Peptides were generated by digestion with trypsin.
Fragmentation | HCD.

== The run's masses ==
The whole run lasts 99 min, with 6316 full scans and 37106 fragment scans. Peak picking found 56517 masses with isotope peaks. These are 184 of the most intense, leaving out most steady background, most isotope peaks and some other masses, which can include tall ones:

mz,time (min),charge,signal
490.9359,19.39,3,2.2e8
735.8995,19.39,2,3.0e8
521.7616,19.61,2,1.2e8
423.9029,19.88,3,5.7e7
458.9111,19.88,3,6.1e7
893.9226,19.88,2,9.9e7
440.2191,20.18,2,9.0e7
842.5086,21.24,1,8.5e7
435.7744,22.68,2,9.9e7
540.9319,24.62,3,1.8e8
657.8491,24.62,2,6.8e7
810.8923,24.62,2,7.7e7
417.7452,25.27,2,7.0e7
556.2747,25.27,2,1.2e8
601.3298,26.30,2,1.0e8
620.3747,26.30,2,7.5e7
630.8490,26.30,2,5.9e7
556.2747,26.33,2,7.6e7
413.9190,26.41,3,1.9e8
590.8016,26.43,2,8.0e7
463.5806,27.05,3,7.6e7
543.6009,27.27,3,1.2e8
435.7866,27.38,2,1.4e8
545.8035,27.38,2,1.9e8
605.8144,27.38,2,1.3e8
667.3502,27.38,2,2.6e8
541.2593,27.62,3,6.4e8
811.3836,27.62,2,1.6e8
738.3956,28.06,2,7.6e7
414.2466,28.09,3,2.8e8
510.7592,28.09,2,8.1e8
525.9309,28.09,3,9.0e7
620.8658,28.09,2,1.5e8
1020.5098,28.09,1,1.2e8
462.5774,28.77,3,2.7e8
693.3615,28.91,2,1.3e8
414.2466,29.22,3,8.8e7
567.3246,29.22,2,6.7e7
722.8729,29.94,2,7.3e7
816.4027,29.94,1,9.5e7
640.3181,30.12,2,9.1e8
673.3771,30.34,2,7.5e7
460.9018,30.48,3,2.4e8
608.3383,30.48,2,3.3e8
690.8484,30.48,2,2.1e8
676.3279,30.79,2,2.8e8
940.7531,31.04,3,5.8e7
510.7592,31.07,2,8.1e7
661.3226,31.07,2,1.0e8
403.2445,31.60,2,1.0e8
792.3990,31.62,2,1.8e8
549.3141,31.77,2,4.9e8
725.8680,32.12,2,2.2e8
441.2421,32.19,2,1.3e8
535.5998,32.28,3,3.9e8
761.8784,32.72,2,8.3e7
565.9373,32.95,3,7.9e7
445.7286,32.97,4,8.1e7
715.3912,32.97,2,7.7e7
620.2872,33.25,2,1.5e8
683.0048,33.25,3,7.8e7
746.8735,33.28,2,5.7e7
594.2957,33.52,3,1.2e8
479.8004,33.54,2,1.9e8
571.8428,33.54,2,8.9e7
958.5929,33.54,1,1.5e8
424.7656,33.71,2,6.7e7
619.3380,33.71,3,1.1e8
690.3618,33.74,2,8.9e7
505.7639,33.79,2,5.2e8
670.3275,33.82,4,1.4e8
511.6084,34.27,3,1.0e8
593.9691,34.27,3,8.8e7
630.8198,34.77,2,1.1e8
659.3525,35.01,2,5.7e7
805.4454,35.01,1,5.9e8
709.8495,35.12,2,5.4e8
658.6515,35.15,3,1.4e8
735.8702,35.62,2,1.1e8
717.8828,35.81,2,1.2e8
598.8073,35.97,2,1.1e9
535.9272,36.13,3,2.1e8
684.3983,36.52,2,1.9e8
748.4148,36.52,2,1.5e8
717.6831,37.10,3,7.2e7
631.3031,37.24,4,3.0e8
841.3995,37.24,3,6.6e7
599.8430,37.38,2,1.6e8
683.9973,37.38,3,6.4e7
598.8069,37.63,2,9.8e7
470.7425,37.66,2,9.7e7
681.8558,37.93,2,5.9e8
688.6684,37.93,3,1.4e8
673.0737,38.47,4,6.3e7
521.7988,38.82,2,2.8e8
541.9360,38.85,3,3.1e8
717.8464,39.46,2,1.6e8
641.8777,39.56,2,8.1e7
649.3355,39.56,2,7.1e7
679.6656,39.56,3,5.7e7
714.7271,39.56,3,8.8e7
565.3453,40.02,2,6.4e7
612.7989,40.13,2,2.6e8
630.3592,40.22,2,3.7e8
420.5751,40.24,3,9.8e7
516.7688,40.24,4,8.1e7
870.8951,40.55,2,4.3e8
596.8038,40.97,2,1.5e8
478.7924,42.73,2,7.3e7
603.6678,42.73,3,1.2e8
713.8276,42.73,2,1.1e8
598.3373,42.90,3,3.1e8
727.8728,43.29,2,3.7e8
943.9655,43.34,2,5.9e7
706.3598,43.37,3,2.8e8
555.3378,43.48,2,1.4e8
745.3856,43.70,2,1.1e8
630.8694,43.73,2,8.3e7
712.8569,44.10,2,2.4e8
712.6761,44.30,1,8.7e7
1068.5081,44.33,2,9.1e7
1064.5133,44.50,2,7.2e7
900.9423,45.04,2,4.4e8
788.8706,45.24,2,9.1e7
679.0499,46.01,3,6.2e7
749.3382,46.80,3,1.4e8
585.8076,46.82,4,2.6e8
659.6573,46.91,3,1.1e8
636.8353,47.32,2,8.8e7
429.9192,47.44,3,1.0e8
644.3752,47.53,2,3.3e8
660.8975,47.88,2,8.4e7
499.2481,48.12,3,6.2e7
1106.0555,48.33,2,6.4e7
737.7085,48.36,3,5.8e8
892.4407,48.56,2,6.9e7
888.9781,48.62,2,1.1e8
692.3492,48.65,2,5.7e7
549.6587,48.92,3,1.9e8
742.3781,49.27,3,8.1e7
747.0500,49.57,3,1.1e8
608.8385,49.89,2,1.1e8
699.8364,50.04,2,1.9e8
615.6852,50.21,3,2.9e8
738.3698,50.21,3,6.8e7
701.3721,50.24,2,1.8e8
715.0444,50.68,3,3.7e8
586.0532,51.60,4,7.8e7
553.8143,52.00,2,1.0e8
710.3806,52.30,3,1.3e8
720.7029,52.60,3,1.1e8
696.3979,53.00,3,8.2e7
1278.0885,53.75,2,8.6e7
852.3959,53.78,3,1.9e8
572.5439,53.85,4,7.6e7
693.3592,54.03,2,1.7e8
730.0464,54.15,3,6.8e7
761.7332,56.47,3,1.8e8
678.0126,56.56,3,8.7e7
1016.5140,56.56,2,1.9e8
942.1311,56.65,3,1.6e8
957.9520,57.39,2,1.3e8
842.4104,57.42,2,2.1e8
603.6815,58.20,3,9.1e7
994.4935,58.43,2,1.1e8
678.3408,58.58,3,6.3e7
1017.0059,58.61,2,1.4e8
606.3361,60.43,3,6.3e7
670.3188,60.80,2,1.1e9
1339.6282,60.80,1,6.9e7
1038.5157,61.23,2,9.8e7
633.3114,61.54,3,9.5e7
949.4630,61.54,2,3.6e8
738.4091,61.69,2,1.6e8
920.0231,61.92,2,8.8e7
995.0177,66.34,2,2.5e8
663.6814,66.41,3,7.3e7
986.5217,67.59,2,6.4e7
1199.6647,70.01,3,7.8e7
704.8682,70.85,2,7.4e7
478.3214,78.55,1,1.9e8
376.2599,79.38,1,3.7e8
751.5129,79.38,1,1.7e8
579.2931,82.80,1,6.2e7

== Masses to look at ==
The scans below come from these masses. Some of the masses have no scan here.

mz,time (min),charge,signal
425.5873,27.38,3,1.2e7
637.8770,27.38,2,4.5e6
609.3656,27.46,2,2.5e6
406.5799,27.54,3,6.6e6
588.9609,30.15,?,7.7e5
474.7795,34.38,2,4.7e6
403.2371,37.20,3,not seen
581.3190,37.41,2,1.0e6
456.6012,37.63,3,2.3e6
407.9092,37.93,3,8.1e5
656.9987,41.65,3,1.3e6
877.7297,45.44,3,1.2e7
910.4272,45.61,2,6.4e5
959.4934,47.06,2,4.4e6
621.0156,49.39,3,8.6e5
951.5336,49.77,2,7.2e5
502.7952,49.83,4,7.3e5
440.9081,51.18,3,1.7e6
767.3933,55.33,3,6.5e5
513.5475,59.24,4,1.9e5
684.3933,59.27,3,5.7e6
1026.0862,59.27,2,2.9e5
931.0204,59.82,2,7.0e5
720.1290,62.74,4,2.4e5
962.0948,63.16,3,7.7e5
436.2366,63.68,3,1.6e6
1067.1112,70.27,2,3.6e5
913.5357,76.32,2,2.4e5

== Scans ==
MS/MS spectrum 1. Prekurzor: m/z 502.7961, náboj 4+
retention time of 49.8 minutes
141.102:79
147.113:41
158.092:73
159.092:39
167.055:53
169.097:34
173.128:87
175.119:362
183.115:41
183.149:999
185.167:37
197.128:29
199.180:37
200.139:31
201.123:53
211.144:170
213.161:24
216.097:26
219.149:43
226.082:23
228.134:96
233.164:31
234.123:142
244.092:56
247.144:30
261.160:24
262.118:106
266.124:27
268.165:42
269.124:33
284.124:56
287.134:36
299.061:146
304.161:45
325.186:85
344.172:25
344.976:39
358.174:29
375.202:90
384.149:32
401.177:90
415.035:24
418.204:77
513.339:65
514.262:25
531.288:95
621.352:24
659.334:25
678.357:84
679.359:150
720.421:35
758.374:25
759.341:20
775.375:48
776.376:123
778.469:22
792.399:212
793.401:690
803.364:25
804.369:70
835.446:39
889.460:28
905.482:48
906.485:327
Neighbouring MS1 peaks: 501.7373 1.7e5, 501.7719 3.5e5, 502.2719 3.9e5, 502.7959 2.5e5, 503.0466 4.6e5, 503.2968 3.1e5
Assignment: AKLSSGDVFVILAGHPVAVK
Probability: 90%
Fragment ions:
mz,ion
147.11,y1
183.12,b2-NH3
200.14,b2
513.34,y5
621.35,b19 3+
659.33,b7

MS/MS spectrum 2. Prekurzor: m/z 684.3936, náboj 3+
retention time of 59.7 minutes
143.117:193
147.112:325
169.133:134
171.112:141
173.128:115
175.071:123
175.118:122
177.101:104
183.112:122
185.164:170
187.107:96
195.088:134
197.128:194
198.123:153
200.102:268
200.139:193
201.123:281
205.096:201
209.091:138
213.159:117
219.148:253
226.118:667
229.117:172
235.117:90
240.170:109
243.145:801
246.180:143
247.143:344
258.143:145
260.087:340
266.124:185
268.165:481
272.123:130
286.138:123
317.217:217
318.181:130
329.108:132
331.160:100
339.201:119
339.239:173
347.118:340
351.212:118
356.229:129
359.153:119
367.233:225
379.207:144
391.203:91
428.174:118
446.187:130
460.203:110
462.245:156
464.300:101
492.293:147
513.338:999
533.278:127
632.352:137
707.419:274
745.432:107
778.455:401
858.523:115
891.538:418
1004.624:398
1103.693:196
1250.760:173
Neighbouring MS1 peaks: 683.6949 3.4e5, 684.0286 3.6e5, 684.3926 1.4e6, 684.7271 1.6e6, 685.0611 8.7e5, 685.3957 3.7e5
Against scan 1, the neutral mass is about 43.00 Da heavier. Shared peaks include that scan's y1 and y5. Moved by the same mass: scan 1's b2 to 243.15.
Assignment: AK[Carbamyl]LSSGDVFVILAGHPVAVK
Probability: 85%
Fragment ions:
mz,ion
147.11,y1
226.12,b2-NH3
243.15,b2
246.18,y2
260.09,int SGD
266.12,int AGH
268.17,int PVA
272.12,int GDV
317.22,y3
339.20,b3-NH3
347.12,int SSGD
356.23,b3
359.15,int SGDV
367.23,int PVAV
379.21,int LAGH
513.34,y5
707.42,y7
778.46,y8
891.54,y9
1004.62,y10
1103.69,y11
1250.76,y12

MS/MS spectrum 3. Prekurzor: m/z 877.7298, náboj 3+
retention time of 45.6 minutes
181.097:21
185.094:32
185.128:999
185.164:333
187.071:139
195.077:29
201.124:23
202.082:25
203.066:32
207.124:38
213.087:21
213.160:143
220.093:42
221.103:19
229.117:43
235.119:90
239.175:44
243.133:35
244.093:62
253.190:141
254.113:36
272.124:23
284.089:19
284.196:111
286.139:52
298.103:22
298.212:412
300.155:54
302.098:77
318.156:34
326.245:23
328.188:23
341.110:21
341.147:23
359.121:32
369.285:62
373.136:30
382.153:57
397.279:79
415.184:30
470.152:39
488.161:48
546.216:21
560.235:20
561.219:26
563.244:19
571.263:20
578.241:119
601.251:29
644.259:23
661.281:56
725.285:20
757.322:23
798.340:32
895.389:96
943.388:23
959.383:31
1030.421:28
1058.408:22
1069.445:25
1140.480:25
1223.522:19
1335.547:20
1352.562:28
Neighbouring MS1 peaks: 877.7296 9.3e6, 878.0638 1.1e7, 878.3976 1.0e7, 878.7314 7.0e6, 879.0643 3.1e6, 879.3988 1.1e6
Assignment: IALVIDGEGELEMAC[Carbamidomethyl]PHMPSSSSNS
Probability: 55%
Fragment ions:
mz,ion
185.13,b2
202.08,y2-H2O
203.07,y2-NH3
220.09,y2
244.09,int GEG
254.11,int PSS-H2O
272.12,int PSS
284.09,int DGE-H2O
284.20,int ALV
286.14,int IDG
298.21,b3
300.16,int GEL
302.10,int DGE
326.25,int LVI
328.19,int VID
359.12,int DGEG
369.29,a4
373.14,int GEGE
397.28,b4
415.18,int IDGE
1030.42,y10

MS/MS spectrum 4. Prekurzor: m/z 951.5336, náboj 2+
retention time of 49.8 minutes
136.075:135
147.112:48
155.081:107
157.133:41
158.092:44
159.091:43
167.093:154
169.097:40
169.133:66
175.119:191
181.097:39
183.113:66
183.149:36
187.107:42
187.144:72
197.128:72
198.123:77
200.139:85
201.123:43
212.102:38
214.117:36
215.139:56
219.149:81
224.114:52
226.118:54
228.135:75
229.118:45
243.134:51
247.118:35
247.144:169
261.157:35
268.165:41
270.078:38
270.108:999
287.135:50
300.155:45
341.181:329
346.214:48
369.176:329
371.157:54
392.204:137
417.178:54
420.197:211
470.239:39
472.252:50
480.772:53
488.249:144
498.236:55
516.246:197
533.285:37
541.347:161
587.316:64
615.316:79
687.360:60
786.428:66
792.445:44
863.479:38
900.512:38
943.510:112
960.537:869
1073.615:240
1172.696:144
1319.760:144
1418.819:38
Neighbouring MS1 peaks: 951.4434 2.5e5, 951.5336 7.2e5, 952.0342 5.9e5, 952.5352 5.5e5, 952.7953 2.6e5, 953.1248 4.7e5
Assignment: LTPGDVFVIPAGH[Carbamidomethyl]PVAVR
Probability: 75%
Fragment ions:
mz,ion
158.09,y1-NH3
175.12,y1
187.14,a2
197.13,b2-H2O
215.14,b2
226.12,int PAG
268.17,int PVA
270.11,int PGD
346.21,int VFV
369.18,int PGDV
371.16,int TPGD
420.20,int PAGH[Carbamidomethyl]
472.25,y9-NH3 2+
480.77,y9 2+
516.25,int PGDVF
541.35,y5
615.32,int PGDVFV
792.45,y7
863.48,y8
943.51,y9-NH3
960.54,y9
1073.62,y10
1172.70,y11
1319.76,y12
1418.82,y13

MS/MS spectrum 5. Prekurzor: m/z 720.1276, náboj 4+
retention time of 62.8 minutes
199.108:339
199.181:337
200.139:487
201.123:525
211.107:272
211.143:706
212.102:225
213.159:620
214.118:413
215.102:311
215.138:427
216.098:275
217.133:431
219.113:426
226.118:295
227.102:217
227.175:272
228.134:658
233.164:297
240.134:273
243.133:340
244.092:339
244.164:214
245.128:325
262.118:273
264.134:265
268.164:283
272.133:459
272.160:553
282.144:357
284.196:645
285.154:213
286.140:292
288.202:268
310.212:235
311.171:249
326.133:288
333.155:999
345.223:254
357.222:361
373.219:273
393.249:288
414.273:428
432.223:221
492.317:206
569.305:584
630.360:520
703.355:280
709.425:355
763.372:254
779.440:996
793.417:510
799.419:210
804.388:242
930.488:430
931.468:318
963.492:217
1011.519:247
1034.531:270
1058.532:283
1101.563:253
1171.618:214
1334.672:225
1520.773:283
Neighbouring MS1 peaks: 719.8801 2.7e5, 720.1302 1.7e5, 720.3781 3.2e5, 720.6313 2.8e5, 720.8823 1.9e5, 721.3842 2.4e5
Assignment: SAIVQVDAAPFKQWYLQHYGVEIGR with an M+2 precursor
Probability: 75%
Next best: SAIVQVDAAPFKQ[Deamidated]WYLQHYGVEIGR with an M+1 precursor (10%)
Fragment ions under the best match:
mz,ion
244.16,a3
272.16,b3
345.22,y3
630.36,y6
793.42,y7
930.49,y8
1058.53,y9
1171.62,y10
1334.67,y11
1520.77,y12

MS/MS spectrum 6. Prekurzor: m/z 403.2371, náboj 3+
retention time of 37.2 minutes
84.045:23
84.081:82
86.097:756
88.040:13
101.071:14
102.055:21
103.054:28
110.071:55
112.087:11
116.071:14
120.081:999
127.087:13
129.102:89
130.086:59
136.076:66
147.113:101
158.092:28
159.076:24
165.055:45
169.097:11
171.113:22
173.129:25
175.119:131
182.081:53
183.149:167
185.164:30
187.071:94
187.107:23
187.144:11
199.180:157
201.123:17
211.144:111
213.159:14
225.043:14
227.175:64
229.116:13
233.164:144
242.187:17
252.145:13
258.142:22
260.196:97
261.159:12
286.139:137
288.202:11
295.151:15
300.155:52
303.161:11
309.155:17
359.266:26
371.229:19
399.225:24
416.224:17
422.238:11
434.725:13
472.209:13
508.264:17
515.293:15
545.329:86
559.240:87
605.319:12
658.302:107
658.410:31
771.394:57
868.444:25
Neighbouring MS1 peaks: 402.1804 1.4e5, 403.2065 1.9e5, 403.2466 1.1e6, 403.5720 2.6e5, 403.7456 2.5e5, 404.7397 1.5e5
Assignment: LLLPLVSC[Carbamidomethyl]HR
Probability: 99%
Fragment ions:
mz,ion
86.10,L/I immonium
110.07,H immonium
112.09,R-NH3 immonium
158.09,y1-NH3
175.12,y1
199.18,a2
227.18,b2
295.15,y2-NH3
434.73,y7 2+
472.21,y3
559.24,y4
658.30,y5
771.39,y6
868.44,y7

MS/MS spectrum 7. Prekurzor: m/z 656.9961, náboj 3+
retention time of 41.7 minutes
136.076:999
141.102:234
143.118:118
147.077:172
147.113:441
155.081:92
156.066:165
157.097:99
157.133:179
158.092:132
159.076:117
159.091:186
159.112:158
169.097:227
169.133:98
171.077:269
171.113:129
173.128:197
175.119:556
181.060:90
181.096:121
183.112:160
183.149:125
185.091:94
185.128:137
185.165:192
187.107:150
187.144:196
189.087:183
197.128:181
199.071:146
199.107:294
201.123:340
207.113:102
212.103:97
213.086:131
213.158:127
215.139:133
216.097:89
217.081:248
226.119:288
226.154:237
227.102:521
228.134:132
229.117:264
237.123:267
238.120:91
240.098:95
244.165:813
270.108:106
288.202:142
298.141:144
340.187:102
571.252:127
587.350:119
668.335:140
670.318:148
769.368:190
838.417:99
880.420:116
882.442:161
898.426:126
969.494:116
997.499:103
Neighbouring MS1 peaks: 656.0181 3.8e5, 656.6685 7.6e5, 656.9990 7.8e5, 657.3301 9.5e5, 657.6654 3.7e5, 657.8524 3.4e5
Assignment: VERPADETVVEGTPEIVGA with an M+1 precursor
Probability: 75%
Fragment ions:
mz,ion
147.08,y2
201.12,a2
228.13,y3-H2O
229.12,b2
668.34,b6
880.42,b8-H2O
898.43,b8
969.49,a9
997.50,b9

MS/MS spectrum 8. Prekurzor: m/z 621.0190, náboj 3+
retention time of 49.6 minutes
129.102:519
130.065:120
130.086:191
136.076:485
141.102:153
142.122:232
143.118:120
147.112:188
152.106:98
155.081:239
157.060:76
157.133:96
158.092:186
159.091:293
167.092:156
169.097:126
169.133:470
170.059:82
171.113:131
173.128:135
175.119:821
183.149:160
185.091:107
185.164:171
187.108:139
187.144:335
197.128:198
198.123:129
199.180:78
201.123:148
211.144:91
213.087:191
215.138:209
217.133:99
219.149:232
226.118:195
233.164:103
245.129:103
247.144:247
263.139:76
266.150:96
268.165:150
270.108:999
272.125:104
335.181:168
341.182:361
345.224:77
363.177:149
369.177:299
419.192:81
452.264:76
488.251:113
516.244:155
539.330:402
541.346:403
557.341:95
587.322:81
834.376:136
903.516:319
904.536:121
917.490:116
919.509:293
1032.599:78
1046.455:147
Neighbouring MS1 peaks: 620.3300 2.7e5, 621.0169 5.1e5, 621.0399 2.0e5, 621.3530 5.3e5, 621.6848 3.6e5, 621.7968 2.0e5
Assignment: LTP[Oxidation]GDVFVIPAGHPVAVR
Probability: 30%
Next best: LTPGDVFVIPAGH[Oxidation]PVAVR (5%)
Fragment ions under the best match:
mz,ion
158.09,y1-NH3
175.12,y1
187.14,a2
197.13,b2-H2O
215.14,b2
226.12,int PAG
268.17,int PVA
272.13,int TP[Oxidation]G
345.22,y3
363.18,int PAGH
419.19,int GDVF
452.26,y9 2+
541.35,y5
903.52,y9

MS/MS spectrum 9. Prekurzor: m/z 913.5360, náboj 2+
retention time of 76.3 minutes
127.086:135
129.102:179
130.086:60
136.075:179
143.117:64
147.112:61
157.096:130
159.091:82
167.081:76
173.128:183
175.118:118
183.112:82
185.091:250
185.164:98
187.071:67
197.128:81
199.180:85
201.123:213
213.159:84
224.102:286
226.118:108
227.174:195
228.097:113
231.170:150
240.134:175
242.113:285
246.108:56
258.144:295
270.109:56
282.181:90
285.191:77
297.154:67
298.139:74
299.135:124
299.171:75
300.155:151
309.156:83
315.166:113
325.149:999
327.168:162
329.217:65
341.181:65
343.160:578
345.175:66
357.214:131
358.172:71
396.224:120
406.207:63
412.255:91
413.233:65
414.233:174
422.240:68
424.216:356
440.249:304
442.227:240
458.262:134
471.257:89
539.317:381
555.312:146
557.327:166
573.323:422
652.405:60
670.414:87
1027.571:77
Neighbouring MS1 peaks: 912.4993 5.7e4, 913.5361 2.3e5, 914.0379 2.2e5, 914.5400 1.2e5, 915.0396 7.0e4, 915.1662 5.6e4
Assignment: no confident match

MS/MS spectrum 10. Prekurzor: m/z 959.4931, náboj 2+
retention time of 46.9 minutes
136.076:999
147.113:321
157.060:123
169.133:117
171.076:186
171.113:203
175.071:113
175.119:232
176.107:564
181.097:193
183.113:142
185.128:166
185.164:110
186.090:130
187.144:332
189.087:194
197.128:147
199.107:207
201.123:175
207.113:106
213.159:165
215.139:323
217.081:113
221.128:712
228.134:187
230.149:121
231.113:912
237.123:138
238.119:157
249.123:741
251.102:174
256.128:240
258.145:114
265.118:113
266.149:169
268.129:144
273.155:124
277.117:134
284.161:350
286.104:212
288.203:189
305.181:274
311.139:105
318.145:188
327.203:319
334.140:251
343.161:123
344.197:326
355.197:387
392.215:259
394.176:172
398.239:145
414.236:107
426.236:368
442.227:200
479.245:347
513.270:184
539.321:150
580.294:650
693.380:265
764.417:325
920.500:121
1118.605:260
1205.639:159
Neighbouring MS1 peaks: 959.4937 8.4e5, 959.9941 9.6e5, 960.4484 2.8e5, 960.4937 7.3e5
Assignment: FTISTYSPTGVAITSSGTK
Probability: 99%
Fragment ions:
mz,ion
136.08,Y immonium
147.11,y1
157.06,int SS-H2O
171.08,int ST-H2O
171.11,int VA
175.07,int SS
181.10,int PT-H2O
183.11,int IS-H2O
185.13,int AI
187.14,int TI-CO
189.09,int ST
197.13,int TI-H2O
199.11,int PT
201.12,int IS
215.14,int TI
221.13,a2
228.13,int GVA
230.15,y2-H2O
231.11,b2-H2O
237.12,int TY-CO
238.12,int PTG-H2O
249.12,b2
251.10,int YS
256.13,int PTG
258.15,int TGV
265.12,int TY
305.18,y3
343.16,int SPTG
344.20,b3-H2O
355.20,int PTGV
392.22,y4
426.24,int PTGVA
479.25,y5
539.32,int PTGVAI
580.29,y6
693.38,y7
764.42,y8
920.50,y10
1118.61,y12
1205.64,y13

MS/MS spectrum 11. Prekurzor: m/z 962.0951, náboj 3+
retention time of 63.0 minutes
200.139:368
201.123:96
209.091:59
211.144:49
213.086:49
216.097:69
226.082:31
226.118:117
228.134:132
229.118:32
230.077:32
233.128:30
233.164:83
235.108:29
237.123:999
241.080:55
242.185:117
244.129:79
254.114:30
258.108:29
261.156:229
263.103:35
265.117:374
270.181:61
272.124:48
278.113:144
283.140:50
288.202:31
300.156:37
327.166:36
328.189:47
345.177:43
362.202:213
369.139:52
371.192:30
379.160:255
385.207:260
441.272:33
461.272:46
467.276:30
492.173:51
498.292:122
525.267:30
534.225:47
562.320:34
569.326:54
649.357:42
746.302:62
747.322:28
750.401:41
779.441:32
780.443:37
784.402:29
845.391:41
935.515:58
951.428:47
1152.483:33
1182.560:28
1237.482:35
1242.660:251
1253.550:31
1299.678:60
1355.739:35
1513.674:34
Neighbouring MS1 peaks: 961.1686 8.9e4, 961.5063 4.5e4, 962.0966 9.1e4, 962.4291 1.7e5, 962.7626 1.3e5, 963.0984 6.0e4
Assignment: TYNIFDNDPDFRDDYGWTSTVTNK
Probability: 90%
Fragment ions:
mz,ion
200.14,int NI-CO
201.12,int TV
213.09,int DP
216.10,int TN
228.13,int NI
230.08,int DN
235.11,int FD-CO
237.12,a2
244.13,y2-NH3
261.16,y2
263.10,int FD
265.12,b2
278.11,int YN
345.18,y3-NH3
362.20,y3
379.16,b3
461.27,y4
492.17,int FDND
534.23,int DFRD
562.32,y5
649.36,y6
750.40,y7
845.39,y14 2+
951.43,y16 2+
1253.55,y21 2+

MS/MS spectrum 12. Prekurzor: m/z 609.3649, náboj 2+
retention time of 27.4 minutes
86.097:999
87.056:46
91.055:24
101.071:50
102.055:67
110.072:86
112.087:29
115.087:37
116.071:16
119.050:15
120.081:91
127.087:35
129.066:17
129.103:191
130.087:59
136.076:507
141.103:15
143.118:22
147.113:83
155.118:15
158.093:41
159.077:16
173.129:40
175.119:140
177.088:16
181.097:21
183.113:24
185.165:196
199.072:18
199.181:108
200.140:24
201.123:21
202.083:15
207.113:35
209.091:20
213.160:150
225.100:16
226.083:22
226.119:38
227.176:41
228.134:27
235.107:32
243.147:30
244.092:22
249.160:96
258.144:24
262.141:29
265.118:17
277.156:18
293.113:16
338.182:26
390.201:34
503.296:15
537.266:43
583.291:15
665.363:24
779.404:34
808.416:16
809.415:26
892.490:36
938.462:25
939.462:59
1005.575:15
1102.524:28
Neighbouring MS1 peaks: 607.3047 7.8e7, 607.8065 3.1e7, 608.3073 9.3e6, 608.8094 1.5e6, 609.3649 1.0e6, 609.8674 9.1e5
Assignment: VLILNKFNEK
Probability: 99%
Fragment ions:
mz,ion
86.10,L/I immonium
87.06,N immonium
102.06,E immonium
120.08,F immonium
129.10,y1-H2O
130.09,y1-NH3
147.11,y1
185.17,a2
199.18,int LI-CO
200.14,int LN-CO
213.16,b2
226.08,int NE-H2O
227.18,int LI
228.13,int LN
243.15,int NK
244.09,int NE
258.14,y2-H2O
390.20,y3
503.30,y8 2+
537.27,y4
665.36,y5
779.40,y6
892.49,y7
1005.58,y8

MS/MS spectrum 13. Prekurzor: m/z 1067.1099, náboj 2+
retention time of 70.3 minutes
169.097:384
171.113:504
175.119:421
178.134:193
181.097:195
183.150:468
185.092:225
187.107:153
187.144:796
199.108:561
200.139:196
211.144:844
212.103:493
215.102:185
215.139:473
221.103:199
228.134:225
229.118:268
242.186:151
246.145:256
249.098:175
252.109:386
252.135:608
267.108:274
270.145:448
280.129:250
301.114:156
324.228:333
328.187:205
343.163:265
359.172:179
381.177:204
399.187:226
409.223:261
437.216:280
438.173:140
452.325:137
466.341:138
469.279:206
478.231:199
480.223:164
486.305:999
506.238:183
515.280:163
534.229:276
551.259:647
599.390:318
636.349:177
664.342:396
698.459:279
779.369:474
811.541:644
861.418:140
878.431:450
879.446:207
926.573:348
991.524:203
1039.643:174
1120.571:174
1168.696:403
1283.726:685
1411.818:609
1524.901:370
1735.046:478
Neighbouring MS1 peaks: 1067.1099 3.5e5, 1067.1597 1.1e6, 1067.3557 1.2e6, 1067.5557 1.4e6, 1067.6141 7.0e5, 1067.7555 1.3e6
Assignment: [Acetyl]-ASPTPLLKDELDIVIPTIR
Probability: 99%
Fragment ions:
mz,ion
175.12,y1
270.15,a3
280.13,b3-H2O
324.23,int PLL
328.19,int DIV
381.18,b4-H2O
399.19,b4
452.33,int PLLK
469.28,y4-NH3
478.23,b5-H2O
486.31,y4
599.39,y5
698.46,y6
811.54,y7
926.57,y8
1039.64,y9
1168.70,y10
1283.73,y11
1411.82,y12
1524.90,y13
1735.05,y15

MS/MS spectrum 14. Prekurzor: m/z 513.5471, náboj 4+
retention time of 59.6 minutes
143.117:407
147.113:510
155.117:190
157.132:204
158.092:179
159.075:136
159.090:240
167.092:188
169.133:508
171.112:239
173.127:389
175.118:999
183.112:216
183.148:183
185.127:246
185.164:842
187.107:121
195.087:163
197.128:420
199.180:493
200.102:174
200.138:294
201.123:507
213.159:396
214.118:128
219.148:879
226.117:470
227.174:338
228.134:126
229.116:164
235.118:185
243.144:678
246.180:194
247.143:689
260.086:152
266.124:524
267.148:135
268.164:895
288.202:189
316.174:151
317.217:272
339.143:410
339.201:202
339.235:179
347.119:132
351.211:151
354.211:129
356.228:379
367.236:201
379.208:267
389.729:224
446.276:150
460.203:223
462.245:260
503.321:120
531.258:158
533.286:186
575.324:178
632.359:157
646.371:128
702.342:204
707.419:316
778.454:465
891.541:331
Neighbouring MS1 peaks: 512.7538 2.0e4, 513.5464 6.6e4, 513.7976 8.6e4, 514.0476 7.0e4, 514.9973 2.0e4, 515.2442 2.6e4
The same neutral mass as scan 2, in a different charge state and at about the same time. Shared peaks include that scan's b2, b3, y1, y2, y3, y7, y8 and y9.
Assignment: AK[Carbamyl]LSSGDVFVILAGHPVAVK
Probability: 70%
Next best: [Carbamyl]-AKLSSGDVFVILAGHPVAVK (20%)
Fragment ions under the best match:
mz,ion
147.11,y1
226.12,b2-NH3
243.14,b2
246.18,y2
260.09,int SGD
266.12,int AGH
268.16,int PVA
317.22,y3
339.20,b3-NH3
347.12,int SSGD
354.21,y7 2+
356.23,b3
367.24,int PVAV
379.21,int LAGH
389.73,y8 2+
446.28,y9 2+
702.34,b7
707.42,y7
778.45,y8
891.54,y9

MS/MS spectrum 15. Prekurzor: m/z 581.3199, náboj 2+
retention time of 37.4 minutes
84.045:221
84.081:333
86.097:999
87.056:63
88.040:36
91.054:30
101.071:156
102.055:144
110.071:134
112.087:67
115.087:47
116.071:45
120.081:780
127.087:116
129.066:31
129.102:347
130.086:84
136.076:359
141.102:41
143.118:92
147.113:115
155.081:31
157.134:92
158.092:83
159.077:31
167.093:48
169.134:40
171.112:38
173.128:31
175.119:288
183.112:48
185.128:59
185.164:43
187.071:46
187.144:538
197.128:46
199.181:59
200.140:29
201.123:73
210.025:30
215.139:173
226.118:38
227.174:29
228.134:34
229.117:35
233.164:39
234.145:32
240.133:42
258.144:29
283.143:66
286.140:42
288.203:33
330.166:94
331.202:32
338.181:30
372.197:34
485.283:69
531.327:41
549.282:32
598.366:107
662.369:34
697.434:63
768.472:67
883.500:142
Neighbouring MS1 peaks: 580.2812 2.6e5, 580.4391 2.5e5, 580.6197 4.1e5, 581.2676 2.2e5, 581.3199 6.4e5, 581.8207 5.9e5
Assignment: TLDAVLLNM[Oxidation]R
Probability: 95%
Fragment ions:
mz,ion
86.10,L/I immonium
87.06,N immonium
88.04,D immonium
112.09,R-NH3 immonium
158.09,y1-NH3
175.12,y1
187.14,a2
197.13,b2-H2O
215.14,b2
286.14,int DAV
330.17,b3
372.20,y3-CH4SO
485.28,y4-CH4SO
549.28,y4
598.37,y5-CH4SO
662.37,y5
697.43,y6-CH4SO
768.47,y7-CH4SO
883.50,y8-CH4SO

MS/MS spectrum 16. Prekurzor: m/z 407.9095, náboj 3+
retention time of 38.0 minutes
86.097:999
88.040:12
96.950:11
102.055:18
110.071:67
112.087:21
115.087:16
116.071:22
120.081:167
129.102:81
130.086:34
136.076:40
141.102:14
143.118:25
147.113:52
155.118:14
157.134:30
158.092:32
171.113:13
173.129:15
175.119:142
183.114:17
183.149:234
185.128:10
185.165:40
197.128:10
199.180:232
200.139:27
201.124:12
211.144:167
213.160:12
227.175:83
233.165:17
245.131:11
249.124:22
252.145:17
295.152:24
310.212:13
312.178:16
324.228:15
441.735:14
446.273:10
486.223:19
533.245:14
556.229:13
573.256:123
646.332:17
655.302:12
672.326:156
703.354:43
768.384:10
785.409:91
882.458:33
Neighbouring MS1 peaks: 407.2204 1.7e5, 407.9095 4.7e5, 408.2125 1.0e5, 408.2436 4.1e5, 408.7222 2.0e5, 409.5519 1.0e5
Against scan 6, the neutral mass is about 14.02 Da heavier. The peaks in common include that scan's b2 and y1. Moved by the same mass: that scan's y3 to 486.22, y4 to 573.26, y5 to 672.33, y6 to 785.41, y7 to 882.46.
Assignment: LLLPLVSC[Propionamide]HR
Probability: 90%
Fragment ions:
mz,ion
86.10,L/I immonium
110.07,H immonium
112.09,R-NH3 immonium
158.09,y1-NH3
175.12,y1
183.15,int LP-CO
185.17,int LV-CO
199.18,a2
211.14,int LP
213.16,int LV
227.18,b2
295.15,y2-NH3
310.21,int PLV
312.18,y2
324.23,int LLP
441.74,y7 2+
486.22,y3
556.23,y4-NH3
573.26,y4
655.30,y5-NH3
672.33,y5
768.38,y6-NH3
785.41,y6
882.46,y7

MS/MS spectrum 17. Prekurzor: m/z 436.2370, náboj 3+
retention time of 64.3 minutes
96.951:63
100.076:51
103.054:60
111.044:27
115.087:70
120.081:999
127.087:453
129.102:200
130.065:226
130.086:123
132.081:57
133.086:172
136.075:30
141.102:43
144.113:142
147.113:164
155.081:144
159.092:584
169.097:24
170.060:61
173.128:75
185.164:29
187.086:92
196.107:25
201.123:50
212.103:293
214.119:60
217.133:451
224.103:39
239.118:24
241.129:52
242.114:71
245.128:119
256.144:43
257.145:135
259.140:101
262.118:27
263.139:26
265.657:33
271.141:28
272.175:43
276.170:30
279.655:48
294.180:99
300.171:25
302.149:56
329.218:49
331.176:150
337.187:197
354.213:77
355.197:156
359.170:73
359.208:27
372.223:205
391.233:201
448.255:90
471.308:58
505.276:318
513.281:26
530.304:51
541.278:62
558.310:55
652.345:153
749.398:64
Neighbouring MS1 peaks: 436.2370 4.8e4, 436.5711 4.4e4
Assignment: [Carbamyl]-KSLWPFGGPFK
Probability: 65%
Next best: K[Carbamyl]SLWPFGGPFK (25%)
Fragment ions under the best match:
mz,ion
120.08,F immonium
127.09,int GP-CO
129.10,y1-H2O
130.09,y1-NH3
144.11,a1
147.11,y1
155.08,int GP
159.09,W immonium
173.13,int SL-CO
201.12,int SL
212.10,int GGP
217.13,int PF-CO
241.13,b2-H2O
242.11,b2-NH3
245.13,int PF
259.14,b2
262.12,int FGG
271.14,b4-NH3 2+
272.18,int LW-CO
276.17,y2-H2O
279.66,b4 2+
294.18,y2
300.17,int LW
302.15,int PFG
354.21,b3-H2O
355.20,b3-NH3
359.17,int PFGG
372.22,b3
391.23,y3
448.26,y4
505.28,y5
541.28,b4-NH3
652.35,y6
749.40,y7

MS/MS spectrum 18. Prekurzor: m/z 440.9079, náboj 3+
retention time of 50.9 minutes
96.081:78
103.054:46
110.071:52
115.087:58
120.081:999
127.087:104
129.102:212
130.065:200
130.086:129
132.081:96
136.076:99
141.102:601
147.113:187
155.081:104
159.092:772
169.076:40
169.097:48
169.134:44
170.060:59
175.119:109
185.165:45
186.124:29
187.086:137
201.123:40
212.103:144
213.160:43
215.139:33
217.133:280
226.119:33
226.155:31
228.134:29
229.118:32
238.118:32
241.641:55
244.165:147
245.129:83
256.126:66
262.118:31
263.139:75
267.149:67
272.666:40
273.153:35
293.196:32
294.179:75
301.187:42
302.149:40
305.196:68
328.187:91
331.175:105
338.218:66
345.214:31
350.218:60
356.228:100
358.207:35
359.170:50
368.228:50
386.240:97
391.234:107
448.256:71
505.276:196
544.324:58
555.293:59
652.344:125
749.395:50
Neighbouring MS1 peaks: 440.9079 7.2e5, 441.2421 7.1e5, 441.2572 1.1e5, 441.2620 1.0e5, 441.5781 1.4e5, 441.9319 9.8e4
Assignment: [Carbamidomethyl]-KSLWPFGGPFK
Probability: 55%
Next best: K[Carbamidomethyl]SLWPFGGPFK (30%)
Fragment ions under the best match:
mz,ion
120.08,F immonium
127.09,int GP-CO
129.10,y1-H2O
130.09,y1-NH3
147.11,y1
155.08,int GP
159.09,W immonium
186.12,b1
201.12,int SL
212.10,int GGP
217.13,int PF-CO
245.13,int PF
256.13,b2-NH3
262.12,int FGG
273.15,b2
294.18,y2
302.15,int PFG
359.17,int PFGG
368.23,b3-H2O
386.24,b3
391.23,y3
448.26,y4
505.28,y5
555.29,b4-NH3
652.34,y6
749.40,y7

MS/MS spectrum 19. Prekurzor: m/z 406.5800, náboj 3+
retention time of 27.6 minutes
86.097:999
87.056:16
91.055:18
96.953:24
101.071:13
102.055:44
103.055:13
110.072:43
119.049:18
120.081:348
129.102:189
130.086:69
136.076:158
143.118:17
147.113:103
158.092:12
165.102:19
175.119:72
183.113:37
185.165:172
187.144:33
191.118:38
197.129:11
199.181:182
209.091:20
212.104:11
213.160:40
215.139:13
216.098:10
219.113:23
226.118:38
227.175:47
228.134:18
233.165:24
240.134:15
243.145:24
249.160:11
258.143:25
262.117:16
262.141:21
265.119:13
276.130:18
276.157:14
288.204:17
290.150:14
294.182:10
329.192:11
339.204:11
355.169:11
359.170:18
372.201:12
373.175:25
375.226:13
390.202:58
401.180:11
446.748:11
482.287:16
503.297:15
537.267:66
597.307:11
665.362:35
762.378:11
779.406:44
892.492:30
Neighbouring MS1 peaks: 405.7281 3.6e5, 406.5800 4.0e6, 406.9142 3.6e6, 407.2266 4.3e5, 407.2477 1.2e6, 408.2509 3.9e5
Same neutral mass as scan 12, in a different charge state and at about the same time. Shared peaks include scan 12's b2, y1, y3, y4, y5, y6 and y7.
Assignment: VLILNKFNEK
Probability: 99%
Fragment ions:
mz,ion
86.10,L/I immonium
87.06,N immonium
102.06,E immonium
120.08,F immonium
129.10,y1-H2O
130.09,y1-NH3
147.11,y1
185.17,a2
199.18,int LI-CO
213.16,b2
227.18,int LI
228.13,int LN
243.15,int NK
258.14,y2-H2O
262.12,int FN
276.16,y2
373.18,y3-NH3
390.20,y3
446.75,y7 2+
503.30,int LNKF
537.27,y4
665.36,y5
762.38,y6-NH3
779.41,y6
892.49,y7

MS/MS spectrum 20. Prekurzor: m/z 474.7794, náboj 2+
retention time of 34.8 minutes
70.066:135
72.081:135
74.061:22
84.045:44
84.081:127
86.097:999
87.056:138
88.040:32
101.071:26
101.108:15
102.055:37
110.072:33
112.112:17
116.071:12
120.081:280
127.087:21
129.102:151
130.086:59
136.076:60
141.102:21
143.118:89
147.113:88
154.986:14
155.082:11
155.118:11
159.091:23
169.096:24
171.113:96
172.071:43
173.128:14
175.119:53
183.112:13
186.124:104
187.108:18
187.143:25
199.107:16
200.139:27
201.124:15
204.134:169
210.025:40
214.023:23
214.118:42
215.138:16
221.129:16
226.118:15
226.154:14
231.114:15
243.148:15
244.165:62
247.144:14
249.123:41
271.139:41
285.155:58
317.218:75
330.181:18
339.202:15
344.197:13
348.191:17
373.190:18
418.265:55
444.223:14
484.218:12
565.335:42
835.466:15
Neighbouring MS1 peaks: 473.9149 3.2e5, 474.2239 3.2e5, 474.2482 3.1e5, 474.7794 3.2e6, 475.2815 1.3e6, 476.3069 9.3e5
Assignment: LGNVFTIGK
Probability: 99%
Fragment ions:
mz,ion
72.08,V immonium
74.06,T immonium
84.08,K-NH3 immonium
86.10,L/I immonium
87.06,N immonium
101.11,K immonium
120.08,F immonium
129.10,y1-H2O
130.09,y1-NH3
143.12,a2
147.11,y1
171.11,b2
172.07,int GN
186.12,y2-H2O
187.11,y2-NH3
187.14,int TI-CO
201.12,y4-NH3 2+
204.13,y2
214.12,int NV
215.14,int TI
221.13,int FT-CO
231.11,int FT-H2O
247.14,int VF
249.12,int FT
271.14,int GNV
285.16,b3
317.22,y3
330.18,int VFT-H2O
348.19,int VFT
418.27,y4
565.34,y5
835.47,y8

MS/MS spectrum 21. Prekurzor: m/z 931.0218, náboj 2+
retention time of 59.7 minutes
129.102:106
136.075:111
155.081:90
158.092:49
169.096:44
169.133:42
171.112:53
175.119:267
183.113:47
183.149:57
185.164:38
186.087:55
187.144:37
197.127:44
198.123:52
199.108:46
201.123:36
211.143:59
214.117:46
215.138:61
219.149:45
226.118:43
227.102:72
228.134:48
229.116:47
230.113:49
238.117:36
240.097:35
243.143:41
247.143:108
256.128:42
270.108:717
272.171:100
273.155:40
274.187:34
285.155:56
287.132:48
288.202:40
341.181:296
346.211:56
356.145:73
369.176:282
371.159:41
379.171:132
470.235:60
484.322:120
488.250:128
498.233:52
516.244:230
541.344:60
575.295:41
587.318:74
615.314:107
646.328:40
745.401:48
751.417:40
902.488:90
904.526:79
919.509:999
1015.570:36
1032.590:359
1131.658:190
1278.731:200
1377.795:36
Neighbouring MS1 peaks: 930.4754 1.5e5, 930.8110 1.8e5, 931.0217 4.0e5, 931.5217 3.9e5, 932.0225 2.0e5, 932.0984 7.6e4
Assignment: LTPGDVFVIPAGH[Oxidation]PVAVR
Probability: 70%
Fragment ions:
mz,ion
158.09,y1-NH3
175.12,y1
187.14,a2
197.13,b2-H2O
215.14,b2
226.12,int PAG
238.12,int TPG-H2O
256.13,int TPG
270.11,int PGD
274.19,y2
346.21,int VFV
369.18,int PGDV
379.17,int PAGH[Oxidation]
516.24,int PGDVF
541.34,y5
575.30,int PAGH[Oxidation]PV
615.31,int PGDVFV
751.42,y7
902.49,y9-NH3
919.51,y9
1015.57,y10-NH3
1032.59,y10
1131.66,y11
1278.73,y12
1377.80,y13

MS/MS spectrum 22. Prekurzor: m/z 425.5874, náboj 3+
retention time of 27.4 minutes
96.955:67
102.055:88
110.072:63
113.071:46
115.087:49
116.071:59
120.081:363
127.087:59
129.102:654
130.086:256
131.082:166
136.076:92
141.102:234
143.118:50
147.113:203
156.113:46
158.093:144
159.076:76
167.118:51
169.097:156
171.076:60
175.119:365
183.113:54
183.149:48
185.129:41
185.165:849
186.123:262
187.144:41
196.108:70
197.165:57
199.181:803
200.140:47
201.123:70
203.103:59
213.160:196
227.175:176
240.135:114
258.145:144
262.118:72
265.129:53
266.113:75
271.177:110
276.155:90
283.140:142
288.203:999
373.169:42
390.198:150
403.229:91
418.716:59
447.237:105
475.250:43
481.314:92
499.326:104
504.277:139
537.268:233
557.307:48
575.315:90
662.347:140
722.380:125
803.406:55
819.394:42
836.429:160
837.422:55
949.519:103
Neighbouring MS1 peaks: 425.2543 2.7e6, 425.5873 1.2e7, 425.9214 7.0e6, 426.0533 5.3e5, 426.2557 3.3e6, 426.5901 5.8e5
Compared with scan 19, the neutral mass is about 57.02 Da heavier. The peaks in common include scan 19's b2, y1, y2, y3 and y4. Moved by the same mass, divided by the ion's charge: that scan's y5 to 722.38, y6 to 836.43, y7 to 949.52, y7 2+ to 475.25.
Assignment: VLILNK[Carbamidomethyl]FNEK
Probability: 90%
Fragment ions:
mz,ion
102.06,E immonium
120.08,F immonium
129.10,y1-H2O
130.09,y1-NH3
147.11,y1
185.17,a2
213.16,b2
258.15,y2-H2O
276.16,y2
373.17,y3-NH3
390.20,y3
418.72,y6 2+
447.24,int NK[Carbamidomethyl]F
475.25,y7 2+
537.27,y4
722.38,y5
819.39,y6-NH3
836.43,y6
949.52,y7

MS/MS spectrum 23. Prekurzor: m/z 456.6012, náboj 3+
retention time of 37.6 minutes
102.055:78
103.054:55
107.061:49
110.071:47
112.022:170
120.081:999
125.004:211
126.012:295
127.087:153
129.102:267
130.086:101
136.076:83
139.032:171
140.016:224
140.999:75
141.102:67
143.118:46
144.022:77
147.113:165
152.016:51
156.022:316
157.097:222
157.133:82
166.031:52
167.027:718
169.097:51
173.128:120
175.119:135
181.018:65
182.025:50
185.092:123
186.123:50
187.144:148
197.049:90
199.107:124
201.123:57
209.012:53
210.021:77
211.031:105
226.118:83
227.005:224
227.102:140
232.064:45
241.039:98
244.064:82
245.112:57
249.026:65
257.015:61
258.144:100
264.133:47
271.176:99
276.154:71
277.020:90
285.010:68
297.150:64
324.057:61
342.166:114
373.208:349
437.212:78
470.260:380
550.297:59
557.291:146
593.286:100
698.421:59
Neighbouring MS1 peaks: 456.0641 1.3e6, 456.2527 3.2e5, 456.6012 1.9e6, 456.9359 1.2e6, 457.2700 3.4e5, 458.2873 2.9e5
Assignment: VK[Carbamyl]GGLSIISPPEK
Probability: 75%
Next best: [Carbamyl]-VKGGLSIISPPEK (15%)
Fragment ions under the best match:
mz,ion
102.06,E immonium
127.09,b2-H2O 2+
129.10,y1-H2O
130.09,y1-NH3
147.11,y1
258.14,y2-H2O
271.18,b2
276.15,y2
373.21,y3
470.26,y4
557.29,y5
698.42,b7

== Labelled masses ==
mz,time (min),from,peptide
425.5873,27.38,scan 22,VLILNK[Carbamidomethyl]FNEK
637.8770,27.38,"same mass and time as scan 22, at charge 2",VLILNK[Carbamidomethyl]FNEK
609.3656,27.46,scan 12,VLILNKFNEK
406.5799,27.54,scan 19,VLILNKFNEK
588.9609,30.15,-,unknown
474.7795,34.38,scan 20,LGNVFTIGK
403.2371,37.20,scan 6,LLLPLVSC[Carbamidomethyl]HR
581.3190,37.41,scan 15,TLDAVLLNM[Oxidation]R
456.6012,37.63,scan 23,VK[Carbamyl]GGLSIISPPEK (site uncertain)
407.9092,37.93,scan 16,LLLPLVSC[Propionamide]HR
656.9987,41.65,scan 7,VERPADETVVEGTPEIVGA with an M+1 precursor (uncertain)
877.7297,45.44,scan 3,IALVIDGEGELEMAC[Carbamidomethyl]PHMPSSSSNS (uncertain)
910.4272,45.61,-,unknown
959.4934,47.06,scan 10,FTISTYSPTGVAITSSGTK
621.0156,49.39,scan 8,LTP[Oxidation]GDVFVIPAGHPVAVR (only a guess)
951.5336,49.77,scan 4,LTPGDVFVIPAGH[Carbamidomethyl]PVAVR (uncertain)
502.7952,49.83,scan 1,AKLSSGDVFVILAGHPVAVK
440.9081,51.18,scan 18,[Carbamidomethyl]-KSLWPFGGPFK (site uncertain)
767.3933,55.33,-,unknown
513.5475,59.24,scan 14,AK[Carbamyl]LSSGDVFVILAGHPVAVK (site uncertain)
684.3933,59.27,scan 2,AK[Carbamyl]LSSGDVFVILAGHPVAVK
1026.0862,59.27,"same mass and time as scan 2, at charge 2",AK[Carbamyl]LSSGDVFVILAGHPVAVK
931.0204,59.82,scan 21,LTPGDVFVIPAGH[Oxidation]PVAVR (uncertain)
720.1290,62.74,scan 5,SAIVQVDAAPFKQWYLQHYGVEIGR with an M+2 precursor (uncertain)
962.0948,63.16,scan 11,TYNIFDNDPDFRDDYGWTSTVTNK
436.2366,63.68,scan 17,[Carbamyl]-KSLWPFGGPFK (site uncertain)
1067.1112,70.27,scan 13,[Acetyl]-ASPTPLLKDELDIVIPTIR
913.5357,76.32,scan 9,unknown